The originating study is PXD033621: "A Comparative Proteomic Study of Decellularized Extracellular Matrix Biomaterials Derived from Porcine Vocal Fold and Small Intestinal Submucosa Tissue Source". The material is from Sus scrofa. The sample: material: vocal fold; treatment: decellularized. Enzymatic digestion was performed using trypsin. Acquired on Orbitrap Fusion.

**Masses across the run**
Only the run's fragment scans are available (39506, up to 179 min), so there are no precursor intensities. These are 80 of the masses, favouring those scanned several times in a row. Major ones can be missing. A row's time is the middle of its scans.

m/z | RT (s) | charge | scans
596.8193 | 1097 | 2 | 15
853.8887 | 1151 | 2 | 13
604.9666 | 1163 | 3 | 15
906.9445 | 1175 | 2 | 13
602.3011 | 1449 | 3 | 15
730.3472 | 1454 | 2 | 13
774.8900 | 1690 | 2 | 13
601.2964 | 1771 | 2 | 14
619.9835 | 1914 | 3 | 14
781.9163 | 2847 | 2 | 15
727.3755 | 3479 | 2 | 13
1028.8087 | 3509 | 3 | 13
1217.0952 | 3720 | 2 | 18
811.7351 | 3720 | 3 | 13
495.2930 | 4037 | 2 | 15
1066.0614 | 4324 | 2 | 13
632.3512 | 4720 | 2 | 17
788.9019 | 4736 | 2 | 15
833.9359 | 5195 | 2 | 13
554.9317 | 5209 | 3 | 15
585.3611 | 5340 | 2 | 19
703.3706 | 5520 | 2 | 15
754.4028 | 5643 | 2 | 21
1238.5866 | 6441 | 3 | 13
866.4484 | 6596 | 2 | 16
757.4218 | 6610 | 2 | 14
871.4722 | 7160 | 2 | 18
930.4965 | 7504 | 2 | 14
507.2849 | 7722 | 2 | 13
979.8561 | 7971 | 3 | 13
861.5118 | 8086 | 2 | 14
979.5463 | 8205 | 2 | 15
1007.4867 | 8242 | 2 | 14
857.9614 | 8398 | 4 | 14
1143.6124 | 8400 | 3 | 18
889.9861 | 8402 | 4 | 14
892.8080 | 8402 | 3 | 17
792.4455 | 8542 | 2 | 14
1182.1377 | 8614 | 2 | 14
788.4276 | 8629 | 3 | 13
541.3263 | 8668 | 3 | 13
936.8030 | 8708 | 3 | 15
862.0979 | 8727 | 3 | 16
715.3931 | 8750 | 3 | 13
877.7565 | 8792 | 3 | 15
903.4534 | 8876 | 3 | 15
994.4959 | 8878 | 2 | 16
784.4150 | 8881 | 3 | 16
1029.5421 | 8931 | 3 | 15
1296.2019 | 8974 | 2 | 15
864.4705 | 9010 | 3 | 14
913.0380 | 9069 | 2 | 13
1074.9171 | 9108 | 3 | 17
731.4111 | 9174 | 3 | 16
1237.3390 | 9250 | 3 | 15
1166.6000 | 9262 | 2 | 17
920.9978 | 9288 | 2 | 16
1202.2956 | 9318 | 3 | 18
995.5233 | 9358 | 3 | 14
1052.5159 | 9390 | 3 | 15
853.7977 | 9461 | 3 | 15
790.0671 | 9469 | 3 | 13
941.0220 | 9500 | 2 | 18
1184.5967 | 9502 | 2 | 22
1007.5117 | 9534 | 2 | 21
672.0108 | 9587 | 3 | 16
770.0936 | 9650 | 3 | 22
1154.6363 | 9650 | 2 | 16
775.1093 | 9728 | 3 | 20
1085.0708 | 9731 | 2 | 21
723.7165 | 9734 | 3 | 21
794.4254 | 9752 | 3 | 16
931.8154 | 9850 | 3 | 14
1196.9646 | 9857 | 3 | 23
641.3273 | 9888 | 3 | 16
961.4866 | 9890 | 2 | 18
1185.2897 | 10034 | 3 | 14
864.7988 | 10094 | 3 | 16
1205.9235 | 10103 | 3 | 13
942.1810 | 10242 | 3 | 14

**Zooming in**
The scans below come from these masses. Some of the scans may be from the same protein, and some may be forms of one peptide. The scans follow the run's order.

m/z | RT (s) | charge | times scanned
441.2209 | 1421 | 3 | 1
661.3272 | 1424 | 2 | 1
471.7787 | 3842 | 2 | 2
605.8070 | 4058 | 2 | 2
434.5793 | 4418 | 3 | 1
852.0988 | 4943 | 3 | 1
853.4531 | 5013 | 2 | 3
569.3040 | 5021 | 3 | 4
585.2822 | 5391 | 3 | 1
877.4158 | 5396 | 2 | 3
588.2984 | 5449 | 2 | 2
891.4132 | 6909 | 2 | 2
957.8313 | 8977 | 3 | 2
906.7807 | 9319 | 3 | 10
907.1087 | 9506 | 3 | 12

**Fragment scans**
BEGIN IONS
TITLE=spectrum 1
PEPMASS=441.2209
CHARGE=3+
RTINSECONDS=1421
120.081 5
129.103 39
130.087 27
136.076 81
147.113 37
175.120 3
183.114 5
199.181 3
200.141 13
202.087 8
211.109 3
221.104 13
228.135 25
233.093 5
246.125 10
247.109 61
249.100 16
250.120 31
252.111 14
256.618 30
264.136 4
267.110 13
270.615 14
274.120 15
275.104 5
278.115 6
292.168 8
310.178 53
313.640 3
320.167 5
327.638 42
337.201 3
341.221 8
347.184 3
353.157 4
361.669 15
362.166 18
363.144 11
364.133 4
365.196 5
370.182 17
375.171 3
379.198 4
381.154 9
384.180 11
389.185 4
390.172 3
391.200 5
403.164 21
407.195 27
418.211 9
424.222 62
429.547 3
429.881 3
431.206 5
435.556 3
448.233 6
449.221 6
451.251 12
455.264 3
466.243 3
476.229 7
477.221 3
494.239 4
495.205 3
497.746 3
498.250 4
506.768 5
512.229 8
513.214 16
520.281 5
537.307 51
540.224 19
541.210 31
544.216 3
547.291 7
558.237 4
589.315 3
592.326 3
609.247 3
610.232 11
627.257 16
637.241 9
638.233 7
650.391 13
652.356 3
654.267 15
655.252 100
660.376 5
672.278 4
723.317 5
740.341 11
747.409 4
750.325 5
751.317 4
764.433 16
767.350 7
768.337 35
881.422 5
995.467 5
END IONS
What it could be:
  QYEHNIINYK	confident
Protein: F-actin cross-linking protein (ACTN2, F1RHL9)
Identified fragments: {"129.103": "y1-H2O", "130.087": "y1-NH3", "136.076": "Imm-Y", "147.113": "y1", "200.141": "internal-NI-CO", "228.135": "internal-NI", "249.100": "internal-EH-H2O", "250.120": "internal-NY-CO", "252.111": "internal-HN", "264.136": "a2", "267.110": "internal-EH", "270.615": "b4-H2O^2+", "274.120": "b2-H2O", "275.104": "b2-NH3", "278.115": "internal-NY", "292.168": "y2-H2O", "310.178": "y2", "327.638": "b5-H2O^2+", "341.221": "internal-NII", "363.144": "internal-EHN-H2O", "365.196": "internal-HNI", "381.154": "internal-EHN", "384.180": "b6-H2O^2+", "391.200": "internal-INY", "403.164": "b3-H2O", "407.195": "y3-NH3", "424.222": "y3", "451.251": "y7^2+", "455.264": "internal-NIIN", "494.239": "internal-EHNI", "497.746": "b8-H2O^2+", "506.768": "y8-H2O^2+", "520.281": "y4-NH3", "537.307": "y4", "540.224": "b4-H2O", "541.210": "b4-NH3", "544.216": "internal-YEHN", "558.237": "b4", "650.391": "y5", "654.267": "b5-H2O", "655.252": "b5-NH3", "672.278": "b5", "747.409": "y6-NH3", "764.433": "y6", "767.350": "b6-H2O", "768.337": "b6-NH3", "881.422": "b7-NH3", "995.467": "b8-NH3"}

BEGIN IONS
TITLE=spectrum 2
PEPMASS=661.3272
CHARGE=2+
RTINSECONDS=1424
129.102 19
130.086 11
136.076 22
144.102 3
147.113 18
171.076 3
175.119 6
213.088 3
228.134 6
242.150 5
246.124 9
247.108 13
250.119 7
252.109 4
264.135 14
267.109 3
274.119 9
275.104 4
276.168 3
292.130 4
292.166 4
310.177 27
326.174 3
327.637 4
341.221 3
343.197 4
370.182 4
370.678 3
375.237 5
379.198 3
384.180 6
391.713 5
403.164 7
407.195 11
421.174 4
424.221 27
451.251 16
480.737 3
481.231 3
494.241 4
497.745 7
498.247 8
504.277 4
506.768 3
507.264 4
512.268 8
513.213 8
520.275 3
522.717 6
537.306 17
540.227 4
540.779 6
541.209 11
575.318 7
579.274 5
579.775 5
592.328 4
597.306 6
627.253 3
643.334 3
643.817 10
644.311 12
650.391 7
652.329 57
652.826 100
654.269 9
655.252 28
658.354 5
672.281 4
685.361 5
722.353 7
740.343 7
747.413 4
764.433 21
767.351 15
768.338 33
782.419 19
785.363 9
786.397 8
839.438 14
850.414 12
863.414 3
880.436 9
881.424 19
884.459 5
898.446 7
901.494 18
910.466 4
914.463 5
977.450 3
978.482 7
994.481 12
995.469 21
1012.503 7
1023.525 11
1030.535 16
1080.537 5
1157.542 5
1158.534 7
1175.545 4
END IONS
Same neutral mass as scan 1, in a different charge state and at about the same time. Shared peaks include scan 1's b5, y1, y2, y3, y4, y5, y6 and y7^2+.
What it could be:
  QYEHNIINYK	confident
Protein: F-actin cross-linking protein (ACTN2, F1RHL9)
Identified fragments: {"129.102": "y1-H2O", "130.086": "y1-NH3", "136.076": "Imm-Y", "147.113": "y1", "228.134": "internal-NI", "252.109": "internal-HN", "264.135": "a2", "267.109": "internal-EH", "274.119": "b2-H2O", "275.104": "b2-NH3", "292.130": "b2", "292.166": "y2-H2O", "310.177": "y2", "327.637": "b5-H2O^2+", "341.221": "internal-NII", "384.180": "b6-H2O^2+", "403.164": "b3-H2O", "407.195": "y3-NH3", "421.174": "b3", "424.221": "y3", "451.251": "y7^2+", "494.241": "internal-EHNI", "497.745": "b8-H2O^2+", "498.247": "b8-H2O^2+ 13C", "506.768": "y8-H2O^2+", "507.264": "y8-NH3^2+", "520.275": "y4-NH3", "537.306": "y4", "540.227": "b4-H2O", "541.209": "b4-NH3", "579.274": "b9-H2O^2+", "579.775": "b9-H2O^2+ 13C", "597.306": "y9^2+", "650.391": "y5", "652.329": "p-H2O^2+", "652.826": "p-NH3^2+", "654.269": "b5-H2O", "655.252": "b5-NH3", "672.281": "b5", "747.413": "y6-NH3", "764.433": "y6", "767.351": "b6-H2O", "768.338": "b6-NH3", "785.363": "b6", "880.436": "b7-H2O", "881.424": "b7-NH3", "884.459": "y7-NH3", "898.446": "b7", "901.494": "y7", "994.481": "b8-H2O", "995.469": "b8-NH3", "1030.535": "y8", "1157.542": "b9-H2O", "1158.534": "b9-NH3", "1175.545": "b9"}

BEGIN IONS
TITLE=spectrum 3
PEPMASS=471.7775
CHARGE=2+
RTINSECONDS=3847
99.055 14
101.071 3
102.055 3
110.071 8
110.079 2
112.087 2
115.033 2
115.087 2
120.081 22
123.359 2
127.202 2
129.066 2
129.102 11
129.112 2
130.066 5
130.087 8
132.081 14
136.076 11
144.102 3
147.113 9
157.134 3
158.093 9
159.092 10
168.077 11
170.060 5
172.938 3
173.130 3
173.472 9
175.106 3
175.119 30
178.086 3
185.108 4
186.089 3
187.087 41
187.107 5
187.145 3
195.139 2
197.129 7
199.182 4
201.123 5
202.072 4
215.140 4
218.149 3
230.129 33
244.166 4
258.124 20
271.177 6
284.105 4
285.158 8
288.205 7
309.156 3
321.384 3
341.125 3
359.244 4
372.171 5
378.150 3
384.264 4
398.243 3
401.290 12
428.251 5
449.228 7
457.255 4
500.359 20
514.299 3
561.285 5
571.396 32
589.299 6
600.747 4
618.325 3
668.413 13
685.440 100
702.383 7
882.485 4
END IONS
What it could be:
  AWNAVLLR	confident
Protein: UDP-glucose 4-epimerase (GALE, A0A4X1VTU2)
Identified fragments: {"112.087": "Imm-R-NH3", "158.093": "y1-NH3", "159.092": "Imm-W", "175.119": "y1", "186.089": "internal-NA", "230.129": "a2", "258.124": "b2", "271.177": "y2-NH3", "285.158": "internal-NAV", "288.205": "y2", "372.171": "b3", "384.264": "y3-NH3", "398.243": "internal-NAVL", "401.290": "y3", "500.359": "y4", "571.396": "y5", "668.413": "y6-NH3", "685.440": "y6"}

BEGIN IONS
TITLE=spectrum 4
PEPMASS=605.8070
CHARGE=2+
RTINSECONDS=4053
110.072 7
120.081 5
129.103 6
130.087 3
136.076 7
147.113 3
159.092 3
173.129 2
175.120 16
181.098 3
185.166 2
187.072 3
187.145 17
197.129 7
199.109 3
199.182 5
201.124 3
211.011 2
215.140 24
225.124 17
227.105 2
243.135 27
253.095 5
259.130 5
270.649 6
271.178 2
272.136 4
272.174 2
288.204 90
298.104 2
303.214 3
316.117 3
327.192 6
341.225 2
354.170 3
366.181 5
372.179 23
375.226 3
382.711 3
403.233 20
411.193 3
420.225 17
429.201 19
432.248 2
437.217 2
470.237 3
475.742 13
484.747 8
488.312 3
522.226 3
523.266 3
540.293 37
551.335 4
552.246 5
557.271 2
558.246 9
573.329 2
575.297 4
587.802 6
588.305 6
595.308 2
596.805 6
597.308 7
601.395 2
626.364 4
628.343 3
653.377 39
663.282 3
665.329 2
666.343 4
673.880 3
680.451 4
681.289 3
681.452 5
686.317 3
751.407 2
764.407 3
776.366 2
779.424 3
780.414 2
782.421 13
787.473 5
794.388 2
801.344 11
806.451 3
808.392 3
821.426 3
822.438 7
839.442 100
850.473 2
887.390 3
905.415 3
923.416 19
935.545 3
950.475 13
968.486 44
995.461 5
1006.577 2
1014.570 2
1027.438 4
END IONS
What it could be:
  [Formyl]-TLEGELHDLR	fairly confident
Protein: Prelamin-A/C (LMNA, Q3ZD69)
Identified fragments: {"110.072": "Imm-H", "175.120": "y1", "187.072": "internal-EG", "215.140": "a2", "225.124": "b2-H2O", "243.135": "b2", "253.095": "internal-HD", "271.178": "y2-NH3", "288.204": "y2", "298.104": "internal-EGE-H2O", "316.117": "internal-EGE", "327.192": "y5^2+", "354.170": "b3-H2O", "366.181": "internal-LHD", "372.179": "b3", "382.711": "y6-H2O^2+", "403.233": "y3", "411.193": "b4-H2O", "420.225": "y7^2+", "429.201": "b4", "437.217": "internal-GELH", "475.742": "y8-H2O^2+", "484.747": "y8^2+", "523.266": "y4-NH3", "540.293": "y4", "558.246": "b5", "596.805": "p-H2O^2+", "597.308": "p-H2O^2+ 13C", "653.377": "y5", "764.407": "y6-H2O", "782.421": "y6", "808.392": "b7", "821.426": "y7-H2O", "839.442": "y7", "923.416": "b8", "950.475": "y8-H2O", "968.486": "y8"}

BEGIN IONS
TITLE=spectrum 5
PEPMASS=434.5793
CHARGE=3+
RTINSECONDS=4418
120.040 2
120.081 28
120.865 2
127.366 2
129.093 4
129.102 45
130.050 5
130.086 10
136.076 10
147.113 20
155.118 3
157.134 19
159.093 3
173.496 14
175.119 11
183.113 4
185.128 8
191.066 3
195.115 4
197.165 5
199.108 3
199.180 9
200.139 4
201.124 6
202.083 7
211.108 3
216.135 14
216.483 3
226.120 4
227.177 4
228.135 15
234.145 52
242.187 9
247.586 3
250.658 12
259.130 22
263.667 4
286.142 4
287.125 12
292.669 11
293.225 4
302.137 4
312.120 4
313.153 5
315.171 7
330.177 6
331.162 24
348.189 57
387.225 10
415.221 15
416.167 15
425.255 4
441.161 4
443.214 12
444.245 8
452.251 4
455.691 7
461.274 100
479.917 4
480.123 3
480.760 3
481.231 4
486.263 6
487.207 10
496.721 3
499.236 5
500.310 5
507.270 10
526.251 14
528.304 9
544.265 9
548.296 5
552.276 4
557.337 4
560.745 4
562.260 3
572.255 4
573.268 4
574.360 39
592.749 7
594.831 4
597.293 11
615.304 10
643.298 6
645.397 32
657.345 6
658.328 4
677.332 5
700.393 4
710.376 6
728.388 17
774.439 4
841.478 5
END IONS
What it could be:
  LK[Carboxymethyl]DLEALLNSK	leaning
Protein: Prelamin-A/C (LMNA, Q3ZD69), if the peptide is right
Identified fragments: {"129.102": "y1-H2O", "130.086": "y1-NH3", "147.113": "y1", "157.134": "internal-AL-CO", "185.128": "internal-AL", "199.108": "b3-H2O^2+", "199.180": "internal-LL-CO", "200.139": "internal-LN-CO", "202.083": "internal-NS", "216.135": "y2-H2O", "227.177": "internal-LL", "228.135": "internal-LN", "234.145": "y2", "302.137": "internal-K[Carboxymethyl]D", "315.171": "internal-LNS", "330.177": "y3-H2O", "331.162": "y3-NH3", "348.189": "y3", "387.225": "a3", "415.221": "b3", "444.245": "y4-NH3", "461.274": "y4", "500.310": "a4", "528.304": "b4", "544.265": "internal-K[Carboxymethyl]DLE", "557.337": "y5-NH3", "574.360": "y5", "594.831": "y10^2+", "645.397": "y6", "657.345": "b5", "700.393": "a6", "710.376": "b6-H2O", "728.388": "b6", "774.439": "y7", "841.478": "b7"}

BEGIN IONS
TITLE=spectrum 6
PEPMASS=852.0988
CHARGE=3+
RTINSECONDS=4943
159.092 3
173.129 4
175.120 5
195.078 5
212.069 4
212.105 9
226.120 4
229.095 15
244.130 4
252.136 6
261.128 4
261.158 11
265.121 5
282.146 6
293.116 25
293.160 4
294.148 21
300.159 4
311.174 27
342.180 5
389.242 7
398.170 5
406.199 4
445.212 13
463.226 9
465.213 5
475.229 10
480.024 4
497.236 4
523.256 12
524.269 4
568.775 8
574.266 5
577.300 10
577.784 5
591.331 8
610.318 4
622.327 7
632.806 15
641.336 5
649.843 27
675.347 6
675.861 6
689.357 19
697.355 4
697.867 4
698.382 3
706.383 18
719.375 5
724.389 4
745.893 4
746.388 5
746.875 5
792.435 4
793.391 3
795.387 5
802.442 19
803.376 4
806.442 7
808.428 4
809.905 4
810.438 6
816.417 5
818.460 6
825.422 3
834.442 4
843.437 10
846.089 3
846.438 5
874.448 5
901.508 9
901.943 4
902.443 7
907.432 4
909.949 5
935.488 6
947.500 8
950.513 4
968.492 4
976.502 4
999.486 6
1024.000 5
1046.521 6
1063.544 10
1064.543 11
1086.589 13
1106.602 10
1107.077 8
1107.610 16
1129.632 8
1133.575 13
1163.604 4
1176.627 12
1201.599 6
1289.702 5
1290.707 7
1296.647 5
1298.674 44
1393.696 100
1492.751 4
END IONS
What it could be:
  NNIDKLEGDHQLIQEALVFDNK picked at isotope +1	fairly confident
Protein: F-actin cross-linking protein (ACTN2, F1RHL9)
Identified fragments: {"212.069": "b2-NH3", "229.095": "b2", "244.130": "y2-NH3", "261.158": "y2", "293.160": "b5^2+", "342.180": "b3", "523.256": "y4", "568.775": "b10^2+", "622.327": "y5", "632.806": "b11^2+", "689.357": "b12^2+", "698.382": "b6", "745.893": "b13^2+", "806.442": "y7", "809.905": "b14^2+", "846.089": "p-NH3^3+", "874.448": "b15^2+", "909.949": "b16^2+", "935.488": "y8", "976.502": "y17-NH3^2+", "999.486": "b9", "1046.521": "y9-NH3", "1063.544": "y9", "1064.543": "y9 13C", "1176.627": "y10", "1289.702": "y11", "1290.707": "y11 13C"}

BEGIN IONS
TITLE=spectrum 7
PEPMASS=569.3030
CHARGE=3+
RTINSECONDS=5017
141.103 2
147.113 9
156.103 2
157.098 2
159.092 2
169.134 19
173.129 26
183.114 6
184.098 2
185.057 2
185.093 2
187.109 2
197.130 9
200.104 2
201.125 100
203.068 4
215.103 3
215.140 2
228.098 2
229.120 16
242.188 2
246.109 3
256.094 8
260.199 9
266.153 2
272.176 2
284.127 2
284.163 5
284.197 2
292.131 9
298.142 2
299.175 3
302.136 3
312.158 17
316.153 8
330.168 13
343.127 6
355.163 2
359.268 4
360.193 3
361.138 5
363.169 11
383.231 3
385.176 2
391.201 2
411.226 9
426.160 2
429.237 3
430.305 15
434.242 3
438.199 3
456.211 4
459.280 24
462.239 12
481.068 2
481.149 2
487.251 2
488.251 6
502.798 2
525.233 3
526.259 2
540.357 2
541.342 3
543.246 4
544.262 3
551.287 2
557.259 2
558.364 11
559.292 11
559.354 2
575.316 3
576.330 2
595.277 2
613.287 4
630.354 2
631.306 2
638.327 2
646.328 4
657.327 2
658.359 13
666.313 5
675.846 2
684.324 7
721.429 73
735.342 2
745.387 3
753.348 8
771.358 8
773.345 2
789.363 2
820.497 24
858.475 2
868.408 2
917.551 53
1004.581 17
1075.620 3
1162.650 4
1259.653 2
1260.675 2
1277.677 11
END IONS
What it could be:
  DLTVDSASPVYQAVIK	confident
Protein: LIM domain binding 3 (A0A8D2C6K9)
Identified fragments: {"147.113": "y1", "157.098": "internal-SP-CO", "169.134": "internal-PV-CO", "185.057": "internal-DS-H2O", "185.093": "internal-SP", "187.109": "internal-VD-CO", "197.130": "internal-PV", "200.104": "internal-QA", "201.125": "a2", "203.068": "internal-DS", "215.103": "internal-VD", "215.140": "internal-LT", "228.098": "internal-SAS-H2O", "229.120": "b2", "242.188": "y2-H2O", "246.109": "internal-SAS", "260.199": "y2", "266.153": "internal-SPV-H2O", "284.127": "internal-VDS-H2O", "284.163": "internal-SPV", "284.197": "internal-AVI", "292.131": "internal-YQ", "298.142": "internal-TVD-H2O", "299.175": "internal-QAV", "302.136": "internal-VDS", "312.158": "b3-H2O", "316.153": "internal-TVD", "330.168": "b3", "359.268": "y3", "360.193": "internal-PVY", "361.138": "internal-DSAS", "363.169": "internal-YQA", "391.201": "internal-VYQ", "411.226": "b4-H2O", "429.237": "b4", "430.305": "y4", "459.280": "y8^2+", "462.239": "internal-VYQA", "488.251": "internal-PVYQ", "502.798": "y9^2+", "526.259": "b5-H2O", "541.342": "y5-NH3", "544.262": "b5", "558.364": "y5", "559.292": "internal-PVYQA", "613.287": "b6-H2O", "658.359": "internal-PVYQAV", "684.324": "b7-H2O", "721.429": "y6", "771.358": "b8-H2O", "789.363": "b8", "820.497": "y7", "868.408": "b9-H2O", "917.551": "y8", "1004.581": "y9", "1075.620": "y10", "1162.650": "y11", "1277.677": "y12"}

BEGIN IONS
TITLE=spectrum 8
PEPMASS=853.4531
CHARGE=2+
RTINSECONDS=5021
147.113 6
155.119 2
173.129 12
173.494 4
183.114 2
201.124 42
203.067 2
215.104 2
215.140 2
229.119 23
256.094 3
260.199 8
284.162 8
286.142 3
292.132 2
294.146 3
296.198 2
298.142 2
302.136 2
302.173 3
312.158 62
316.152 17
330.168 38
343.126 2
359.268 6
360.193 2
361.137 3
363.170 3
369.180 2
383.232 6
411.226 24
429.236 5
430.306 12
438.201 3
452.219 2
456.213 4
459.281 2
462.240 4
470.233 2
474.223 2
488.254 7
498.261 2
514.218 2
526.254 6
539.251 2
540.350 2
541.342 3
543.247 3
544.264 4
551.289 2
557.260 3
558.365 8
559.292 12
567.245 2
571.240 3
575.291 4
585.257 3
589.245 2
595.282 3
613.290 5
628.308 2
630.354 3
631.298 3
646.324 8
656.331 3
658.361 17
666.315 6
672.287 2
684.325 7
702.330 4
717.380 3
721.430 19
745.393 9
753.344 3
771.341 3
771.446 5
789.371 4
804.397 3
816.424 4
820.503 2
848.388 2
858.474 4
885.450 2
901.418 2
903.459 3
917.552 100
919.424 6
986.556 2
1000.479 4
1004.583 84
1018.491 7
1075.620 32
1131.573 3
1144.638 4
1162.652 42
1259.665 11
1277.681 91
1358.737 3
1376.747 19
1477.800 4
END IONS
The same neutral mass as scan 7, in a different charge state and at about the same time. Shared peaks include scan 7's y6, y7, y8, y8^2+, y9, y10, y11 and y12.
What it could be:
  DLTVDSASPVYQAVIK	confident
Protein: LIM domain binding 3 (A0A8D2C6K9)
Identified fragments: {"147.113": "y1", "201.124": "a2", "203.067": "internal-DS", "215.104": "internal-VD", "215.140": "internal-LT", "229.119": "b2", "260.199": "y2", "284.162": "internal-SPV", "292.132": "internal-YQ", "298.142": "internal-TVD-H2O", "302.136": "internal-VDS", "302.173": "a3", "312.158": "b3-H2O", "316.152": "internal-TVD", "330.168": "b3", "359.268": "y3", "360.193": "internal-PVY", "361.137": "internal-DSAS", "363.170": "internal-YQA", "411.226": "b4-H2O", "429.236": "b4", "430.306": "y4", "459.281": "y8^2+", "462.240": "internal-VYQA", "488.254": "internal-PVYQ", "526.254": "b5-H2O", "541.342": "y5-NH3", "544.264": "b5", "558.365": "y5", "559.292": "internal-PVYQA", "613.290": "b6-H2O", "631.298": "b6", "658.361": "internal-PVYQAV", "684.325": "b7-H2O", "702.330": "b7", "721.430": "y6", "789.371": "b8", "820.503": "y7", "917.552": "y8", "1004.583": "y9", "1075.620": "y10", "1144.638": "y11-H2O", "1162.652": "y11", "1259.665": "y12-H2O", "1277.681": "y12", "1358.737": "y13-H2O", "1376.747": "y13", "1477.800": "y14"}

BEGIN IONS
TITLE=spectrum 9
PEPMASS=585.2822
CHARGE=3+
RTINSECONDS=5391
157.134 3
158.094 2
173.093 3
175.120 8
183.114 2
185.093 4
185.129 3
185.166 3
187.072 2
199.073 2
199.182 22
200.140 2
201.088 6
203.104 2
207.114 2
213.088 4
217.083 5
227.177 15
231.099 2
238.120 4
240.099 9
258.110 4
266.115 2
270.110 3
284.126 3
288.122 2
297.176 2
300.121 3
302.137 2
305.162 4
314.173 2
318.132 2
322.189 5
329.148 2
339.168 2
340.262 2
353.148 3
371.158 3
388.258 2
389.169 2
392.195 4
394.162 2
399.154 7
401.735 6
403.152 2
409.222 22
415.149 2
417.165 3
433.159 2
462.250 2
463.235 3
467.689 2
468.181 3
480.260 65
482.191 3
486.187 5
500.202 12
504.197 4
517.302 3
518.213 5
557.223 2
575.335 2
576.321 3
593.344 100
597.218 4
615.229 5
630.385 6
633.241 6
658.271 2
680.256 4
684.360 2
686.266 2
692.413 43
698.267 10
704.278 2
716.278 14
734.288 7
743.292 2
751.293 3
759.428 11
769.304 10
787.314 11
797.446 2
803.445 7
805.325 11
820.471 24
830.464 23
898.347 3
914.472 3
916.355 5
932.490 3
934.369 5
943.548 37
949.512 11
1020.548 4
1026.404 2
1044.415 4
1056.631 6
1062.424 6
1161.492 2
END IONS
What it could be:
  ETADTDTAEQVIASFR	confident
Protein: F-actin cross-linking protein (ACTN2, F1RHL9)
Identified fragments: {"157.134": "internal-IA-CO", "158.094": "y1-NH3", "173.093": "internal-TA", "175.120": "y1", "185.129": "internal-IA", "187.072": "internal-AD", "199.073": "internal-DT-H2O", "201.088": "internal-AE", "203.104": "a2", "213.088": "b2-H2O", "217.083": "internal-DT", "231.099": "b2", "240.099": "internal-EQ-H2O", "258.110": "internal-EQ", "270.110": "internal-TAD-H2O", "284.126": "b3-H2O", "288.122": "internal-TAD", "297.176": "y5^2+", "300.121": "internal-TDT-H2O", "302.137": "b3", "305.162": "y2-NH3", "318.132": "internal-TDT", "322.189": "y2", "329.148": "internal-AEQ", "389.169": "a4", "392.195": "y3-NH3", "399.154": "b4-H2O", "401.735": "y7-H2O^2+", "409.222": "y3", "417.165": "b4", "433.159": "internal-DTDT", "462.250": "y4-H2O", "463.235": "y4-NH3", "480.260": "y4", "500.202": "b5-H2O", "518.213": "b5", "575.335": "y5-H2O", "576.321": "y5-NH3", "593.344": "y5", "615.229": "b6-H2O", "633.241": "b6", "692.413": "y6", "716.278": "b7-H2O", "734.288": "b7", "787.314": "b8-H2O", "803.445": "y7-NH3", "805.325": "b8", "820.471": "y7", "916.355": "b9-H2O", "932.490": "y8-NH3", "934.369": "b9", "949.512": "y8", "1020.548": "y9", "1044.415": "b10-H2O", "1062.424": "b10", "1161.492": "b11"}
Probably co-isolated: ILLAELEQLK, 2+, precursor 585.36. Ions: b2 227.177, b3 340.262, y3 388.258, y4 517.302, y5 630.385, y6 759.428, y7 830.464, y8 943.548, y9 1056.631

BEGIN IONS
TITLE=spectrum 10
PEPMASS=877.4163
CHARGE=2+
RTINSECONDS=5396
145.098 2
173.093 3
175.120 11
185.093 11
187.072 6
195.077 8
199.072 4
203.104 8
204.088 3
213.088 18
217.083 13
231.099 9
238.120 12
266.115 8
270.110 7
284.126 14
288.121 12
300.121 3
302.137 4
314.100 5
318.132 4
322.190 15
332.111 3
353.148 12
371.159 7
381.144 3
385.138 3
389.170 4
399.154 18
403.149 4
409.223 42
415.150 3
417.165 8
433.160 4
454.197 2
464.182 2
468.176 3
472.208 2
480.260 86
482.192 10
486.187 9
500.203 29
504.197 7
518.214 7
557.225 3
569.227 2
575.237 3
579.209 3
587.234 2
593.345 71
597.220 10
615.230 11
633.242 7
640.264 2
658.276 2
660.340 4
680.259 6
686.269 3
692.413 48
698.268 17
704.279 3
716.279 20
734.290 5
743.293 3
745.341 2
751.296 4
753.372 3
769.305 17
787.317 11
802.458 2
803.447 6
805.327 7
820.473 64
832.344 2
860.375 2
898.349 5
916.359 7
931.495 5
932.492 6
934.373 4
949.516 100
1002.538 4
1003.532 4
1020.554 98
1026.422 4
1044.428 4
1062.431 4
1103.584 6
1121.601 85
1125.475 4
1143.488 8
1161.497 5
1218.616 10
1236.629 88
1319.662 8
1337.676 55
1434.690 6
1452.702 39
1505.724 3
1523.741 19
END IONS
The same neutral mass as scan 9, at another charge and at about the same time. Shared peaks include that scan's y2, y3, y4, y5, y6, y7, y8 and y9.
What it could be:
  ETADTDTAEQVIASFR	confident
Protein: F-actin cross-linking protein (ACTN2, F1RHL9)
Identified fragments: {"145.098": "internal-TA-CO", "173.093": "internal-TA", "175.120": "y1", "187.072": "internal-AD", "199.072": "internal-DT-H2O", "203.104": "a2", "213.088": "b2-H2O", "217.083": "internal-DT", "231.099": "b2", "270.110": "internal-TAD-H2O", "284.126": "b3-H2O", "288.121": "internal-TAD", "300.121": "internal-TDT-H2O", "302.137": "b3", "314.100": "internal-DTD-H2O", "318.132": "internal-TDT", "322.190": "y2", "332.111": "internal-DTD", "389.170": "a4", "399.154": "b4-H2O", "403.149": "internal-ADTD", "409.223": "y3", "417.165": "b4", "433.160": "internal-DTDT", "480.260": "y4", "500.203": "b5-H2O", "518.214": "b5", "593.345": "y5", "615.230": "b6-H2O", "633.242": "b6", "660.340": "y12-H2O^2+", "692.413": "y6", "716.279": "b7-H2O", "734.290": "b7", "753.372": "y14-H2O^2+", "787.317": "b8-H2O", "802.458": "y7-H2O", "803.447": "y7-NH3", "805.327": "b8", "820.473": "y7", "916.359": "b9-H2O", "932.492": "y8-NH3", "934.373": "b9", "949.516": "y8", "1002.538": "y9-H2O", "1003.532": "y9-NH3", "1020.554": "y9", "1044.428": "b10-H2O", "1062.431": "b10", "1103.584": "y10-H2O", "1121.601": "y10", "1143.488": "b11-H2O", "1161.497": "b11", "1218.616": "y11-H2O", "1236.629": "y11", "1319.662": "y12-H2O", "1337.676": "y12", "1434.690": "y13-H2O", "1452.702": "y13", "1505.724": "y14-H2O", "1523.741": "y14"}

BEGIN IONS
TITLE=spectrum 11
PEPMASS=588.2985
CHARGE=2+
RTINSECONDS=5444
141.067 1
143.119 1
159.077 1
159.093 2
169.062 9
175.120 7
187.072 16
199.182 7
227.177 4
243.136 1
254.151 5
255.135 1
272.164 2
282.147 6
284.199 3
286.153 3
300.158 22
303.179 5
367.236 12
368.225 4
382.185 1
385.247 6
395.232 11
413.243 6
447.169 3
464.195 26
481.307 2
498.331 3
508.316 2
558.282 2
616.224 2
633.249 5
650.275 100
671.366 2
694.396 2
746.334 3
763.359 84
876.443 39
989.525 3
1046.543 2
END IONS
What it could be:
  EGLLLWC[Carboxymethyl]QR	confident
Protein: F-actin cross-linking protein (ACTN2, F1RHL9)
Identified fragments: {"159.077": "a2", "159.093": "Imm-W", "169.062": "b2-H2O", "175.120": "y1", "187.072": "b2", "199.182": "internal-LL-CO", "227.177": "internal-LL", "272.164": "a3", "282.147": "b3-H2O", "284.199": "internal-GLL", "286.153": "y2-NH3", "300.158": "b3", "303.179": "y2", "382.185": "y5^2+", "385.247": "a4", "395.232": "b4-H2O", "413.243": "b4", "447.169": "y3-NH3", "464.195": "y3", "508.316": "b5-H2O", "633.249": "y4-NH3", "650.275": "y4", "694.396": "b6-H2O", "746.334": "y5-NH3", "763.359": "y5", "876.443": "y6", "989.525": "y7", "1046.543": "y8"}

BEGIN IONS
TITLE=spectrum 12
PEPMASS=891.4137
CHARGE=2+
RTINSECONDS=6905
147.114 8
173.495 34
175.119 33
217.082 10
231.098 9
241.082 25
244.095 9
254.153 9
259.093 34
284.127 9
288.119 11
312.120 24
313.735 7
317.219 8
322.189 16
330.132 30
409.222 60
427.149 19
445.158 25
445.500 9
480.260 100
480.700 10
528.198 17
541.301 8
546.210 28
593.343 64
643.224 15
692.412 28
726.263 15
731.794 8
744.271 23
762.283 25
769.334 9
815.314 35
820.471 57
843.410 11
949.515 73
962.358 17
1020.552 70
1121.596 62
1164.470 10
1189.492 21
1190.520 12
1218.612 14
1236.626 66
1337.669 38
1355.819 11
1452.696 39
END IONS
Against scan 9, the neutral mass is about 27.99 Da heavier. Shared peaks include that scan's y2, y3, y4, y5, y6, y7, y8 and y9. Shifted by that mass: that scan's b2 to 259.093, b3 to 330.132, b4 to 445.158, b5 to 546.210, b7 to 762.283.
What it could be:
  [Formyl]-ETADTDTAEQVIASFR	leaning
  ET[Formyl]ADTDTAEQVIASFR	doubtful
Positional isomers that this scan does not fully resolve.
Protein: F-actin cross-linking protein (ACTN2, F1RHL9)
Identified fragments under the best match: {"175.119": "y1", "217.082": "internal-DT", "231.098": "a2", "241.082": "b2-H2O", "259.093": "b2", "288.119": "internal-TAD", "312.120": "b3-H2O", "322.189": "y2", "330.132": "b3", "409.222": "y3", "427.149": "b4-H2O", "445.158": "b4", "480.260": "y4", "528.198": "b5-H2O", "546.210": "b5", "593.343": "y5", "643.224": "b6-H2O", "692.412": "y6", "744.271": "b7-H2O", "762.283": "b7", "815.314": "b8-H2O", "820.471": "y7", "949.515": "y8", "962.358": "b9", "1020.552": "y9", "1121.596": "y10", "1189.492": "b11", "1218.612": "y11-H2O", "1236.626": "y11", "1337.669": "y12", "1452.696": "y13"}

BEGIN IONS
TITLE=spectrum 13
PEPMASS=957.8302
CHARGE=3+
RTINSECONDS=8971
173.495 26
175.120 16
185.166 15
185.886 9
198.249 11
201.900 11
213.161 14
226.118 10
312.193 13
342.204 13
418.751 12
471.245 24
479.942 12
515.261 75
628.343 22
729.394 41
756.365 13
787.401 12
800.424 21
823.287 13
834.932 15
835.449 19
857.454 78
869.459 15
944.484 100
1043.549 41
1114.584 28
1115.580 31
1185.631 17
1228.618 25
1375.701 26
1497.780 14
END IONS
What it could be:
  VIEEPTSLMDIFPTLAAVSGATLPQDR	confident
Protein: Sulfatase N-terminal domain-containing protein (A0A8D0V4I5)
Identified fragments: {"175.120": "y1", "185.166": "a2", "213.161": "b2", "226.118": "internal-PQ", "312.193": "internal-PTL", "342.204": "b3", "471.245": "b4", "515.261": "y4", "628.343": "y5", "729.394": "y6", "800.424": "y7", "857.454": "y8", "869.459": "b8", "944.484": "y9", "1043.549": "y10", "1114.584": "y11", "1115.580": "y11 13C", "1185.631": "y12", "1228.618": "b11", "1375.701": "b12"}

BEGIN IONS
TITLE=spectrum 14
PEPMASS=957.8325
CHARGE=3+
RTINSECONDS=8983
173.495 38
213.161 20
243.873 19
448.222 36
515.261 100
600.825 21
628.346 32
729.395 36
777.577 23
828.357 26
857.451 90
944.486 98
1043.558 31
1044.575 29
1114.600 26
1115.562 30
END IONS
The same precursor as scan 13 and at about the same time. The peaks in common include that scan's b2, y4, y5, y6, y8, y9, y10 and y11.
What it could be:
  VIEEPTSLMDIFPTLAAVSGATLPQDR	fairly confident
Protein: Sulfatase N-terminal domain-containing protein (A0A8D0V4I5)
Identified fragments: {"213.161": "b2", "515.261": "y4", "628.346": "y5", "729.395": "y6", "857.451": "y8", "944.486": "y9", "1043.558": "y10", "1114.600": "y11"}

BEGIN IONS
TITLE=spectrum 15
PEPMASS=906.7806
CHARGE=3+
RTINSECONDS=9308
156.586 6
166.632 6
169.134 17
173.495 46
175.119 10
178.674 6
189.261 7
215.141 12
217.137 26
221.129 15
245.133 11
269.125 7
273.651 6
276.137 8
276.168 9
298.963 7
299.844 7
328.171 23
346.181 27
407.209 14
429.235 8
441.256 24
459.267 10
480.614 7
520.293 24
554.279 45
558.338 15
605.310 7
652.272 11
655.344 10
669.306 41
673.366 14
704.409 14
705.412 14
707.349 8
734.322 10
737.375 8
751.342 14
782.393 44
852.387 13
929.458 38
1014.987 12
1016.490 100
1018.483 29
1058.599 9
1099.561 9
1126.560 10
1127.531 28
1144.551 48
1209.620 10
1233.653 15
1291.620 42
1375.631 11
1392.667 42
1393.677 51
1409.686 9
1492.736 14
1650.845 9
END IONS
What it could be:
  IMTLVDPNGQGTVTFQSFIDFMTR	confident
Protein: F-actin cross-linking protein (ACTN2, F1RHL9)
Identified fragments: {"175.119": "y1", "215.141": "internal-TL", "217.137": "a2", "245.133": "b2", "269.125": "internal-PNG", "276.137": "internal-FQ", "276.168": "y2", "328.171": "b3-H2O", "346.181": "b3", "407.209": "y3", "429.235": "internal-TLVD", "441.256": "b4-H2O", "459.267": "b4", "554.279": "y4", "558.338": "b5", "652.272": "y5-NH3", "669.306": "y5", "673.366": "b6", "782.393": "y6", "929.458": "y7", "1014.987": "y18-NH3^2+", "1016.490": "y8", "1126.560": "b11", "1127.531": "y9-NH3", "1144.551": "y9", "1291.620": "y10", "1375.631": "y11-NH3", "1392.667": "y11", "1393.677": "y11 13C"}

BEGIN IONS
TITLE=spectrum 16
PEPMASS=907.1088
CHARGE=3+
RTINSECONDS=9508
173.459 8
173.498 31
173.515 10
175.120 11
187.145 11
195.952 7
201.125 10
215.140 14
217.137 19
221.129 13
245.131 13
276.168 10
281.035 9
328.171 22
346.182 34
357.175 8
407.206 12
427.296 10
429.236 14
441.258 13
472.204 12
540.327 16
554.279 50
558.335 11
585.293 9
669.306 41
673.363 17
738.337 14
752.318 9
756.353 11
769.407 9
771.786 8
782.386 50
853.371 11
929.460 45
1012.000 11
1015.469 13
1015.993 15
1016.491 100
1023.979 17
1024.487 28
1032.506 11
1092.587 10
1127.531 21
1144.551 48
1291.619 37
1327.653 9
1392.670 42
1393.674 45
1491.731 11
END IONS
Against scan 15, the neutral mass is about 0.98 Da heavier. Shared peaks include that scan's y4, y5, y6, y7, y8, y9, y10 and y11. Shifted by that mass: scan 15's b11 to 1127.531.
What it could be:
  IMTLVDPN[Deamidated]GQGTVTFQSFIDFMTR	leaning
Protein: F-actin cross-linking protein (ACTN2, F1RHL9), if the peptide is right
Identified fragments: {"175.120": "y1", "187.145": "internal-TL-CO", "201.125": "internal-TV", "215.140": "internal-TL", "217.137": "a2", "245.131": "b2", "276.168": "y2", "328.171": "b3-H2O", "346.182": "b3", "407.206": "y3", "429.236": "internal-TLVD", "441.258": "b4-H2O", "540.327": "b5-H2O", "554.279": "y4", "558.335": "b5", "669.306": "y5", "673.363": "b6", "782.386": "y6", "929.460": "y7", "1015.469": "y18-NH3^2+", "1016.491": "y8", "1023.979": "y18^2+", "1024.487": "y18^2+ 13C", "1127.531": "b11", "1144.551": "y9", "1291.619": "y10", "1327.653": "b13", "1392.670": "y11", "1393.674": "y11 13C", "1491.731": "y12"}

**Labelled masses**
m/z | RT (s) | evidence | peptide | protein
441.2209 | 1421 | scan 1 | QYEHNIINYK | ACTN2
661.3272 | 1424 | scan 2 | QYEHNIINYK | ACTN2
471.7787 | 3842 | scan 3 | AWNAVLLR | GALE
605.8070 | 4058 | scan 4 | [Formyl]-TLEGELHDLR | LMNA
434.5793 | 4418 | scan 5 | LK[Carboxymethyl]DLEALLNSK (uncertain) | LMNA, if the peptide is right
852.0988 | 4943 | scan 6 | NNIDKLEGDHQLIQEALVFDNK picked at isotope +1 | ACTN2
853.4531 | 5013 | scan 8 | DLTVDSASPVYQAVIK | LIM domain binding 3 (A0A8D2C6K9)
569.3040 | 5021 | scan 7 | DLTVDSASPVYQAVIK | LIM domain binding 3 (A0A8D2C6K9)
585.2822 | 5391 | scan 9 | ETADTDTAEQVIASFR | ACTN2
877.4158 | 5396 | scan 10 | ETADTDTAEQVIASFR | ACTN2
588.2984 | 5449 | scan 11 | EGLLLWC[Carboxymethyl]QR | ACTN2
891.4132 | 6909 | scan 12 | [Formyl]-ETADTDTAEQVIASFR (site uncertain) | ACTN2
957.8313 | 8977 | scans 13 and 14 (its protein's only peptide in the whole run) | VIEEPTSLMDIFPTLAAVSGATLPQDR | Sulfatase N-terminal domain-containing protein (A0A8D0V4I5) (rests on one peptide)
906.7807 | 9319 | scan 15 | IMTLVDPNGQGTVTFQSFIDFMTR | ACTN2
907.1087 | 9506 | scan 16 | IMTLVDPN[Deamidated]GQGTVTFQSFIDFMTR (uncertain) | ACTN2, if the peptide is right

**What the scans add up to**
- Scans 1, 2, 6, 9, 10, 11, 12 and 15: 5 peptides of F-actin cross-linking protein (ACTN2, F1RHL9). These scans cover residues 155-163, 680-711 and 797-836 of its 894 residues. Scan 16 may belong here too.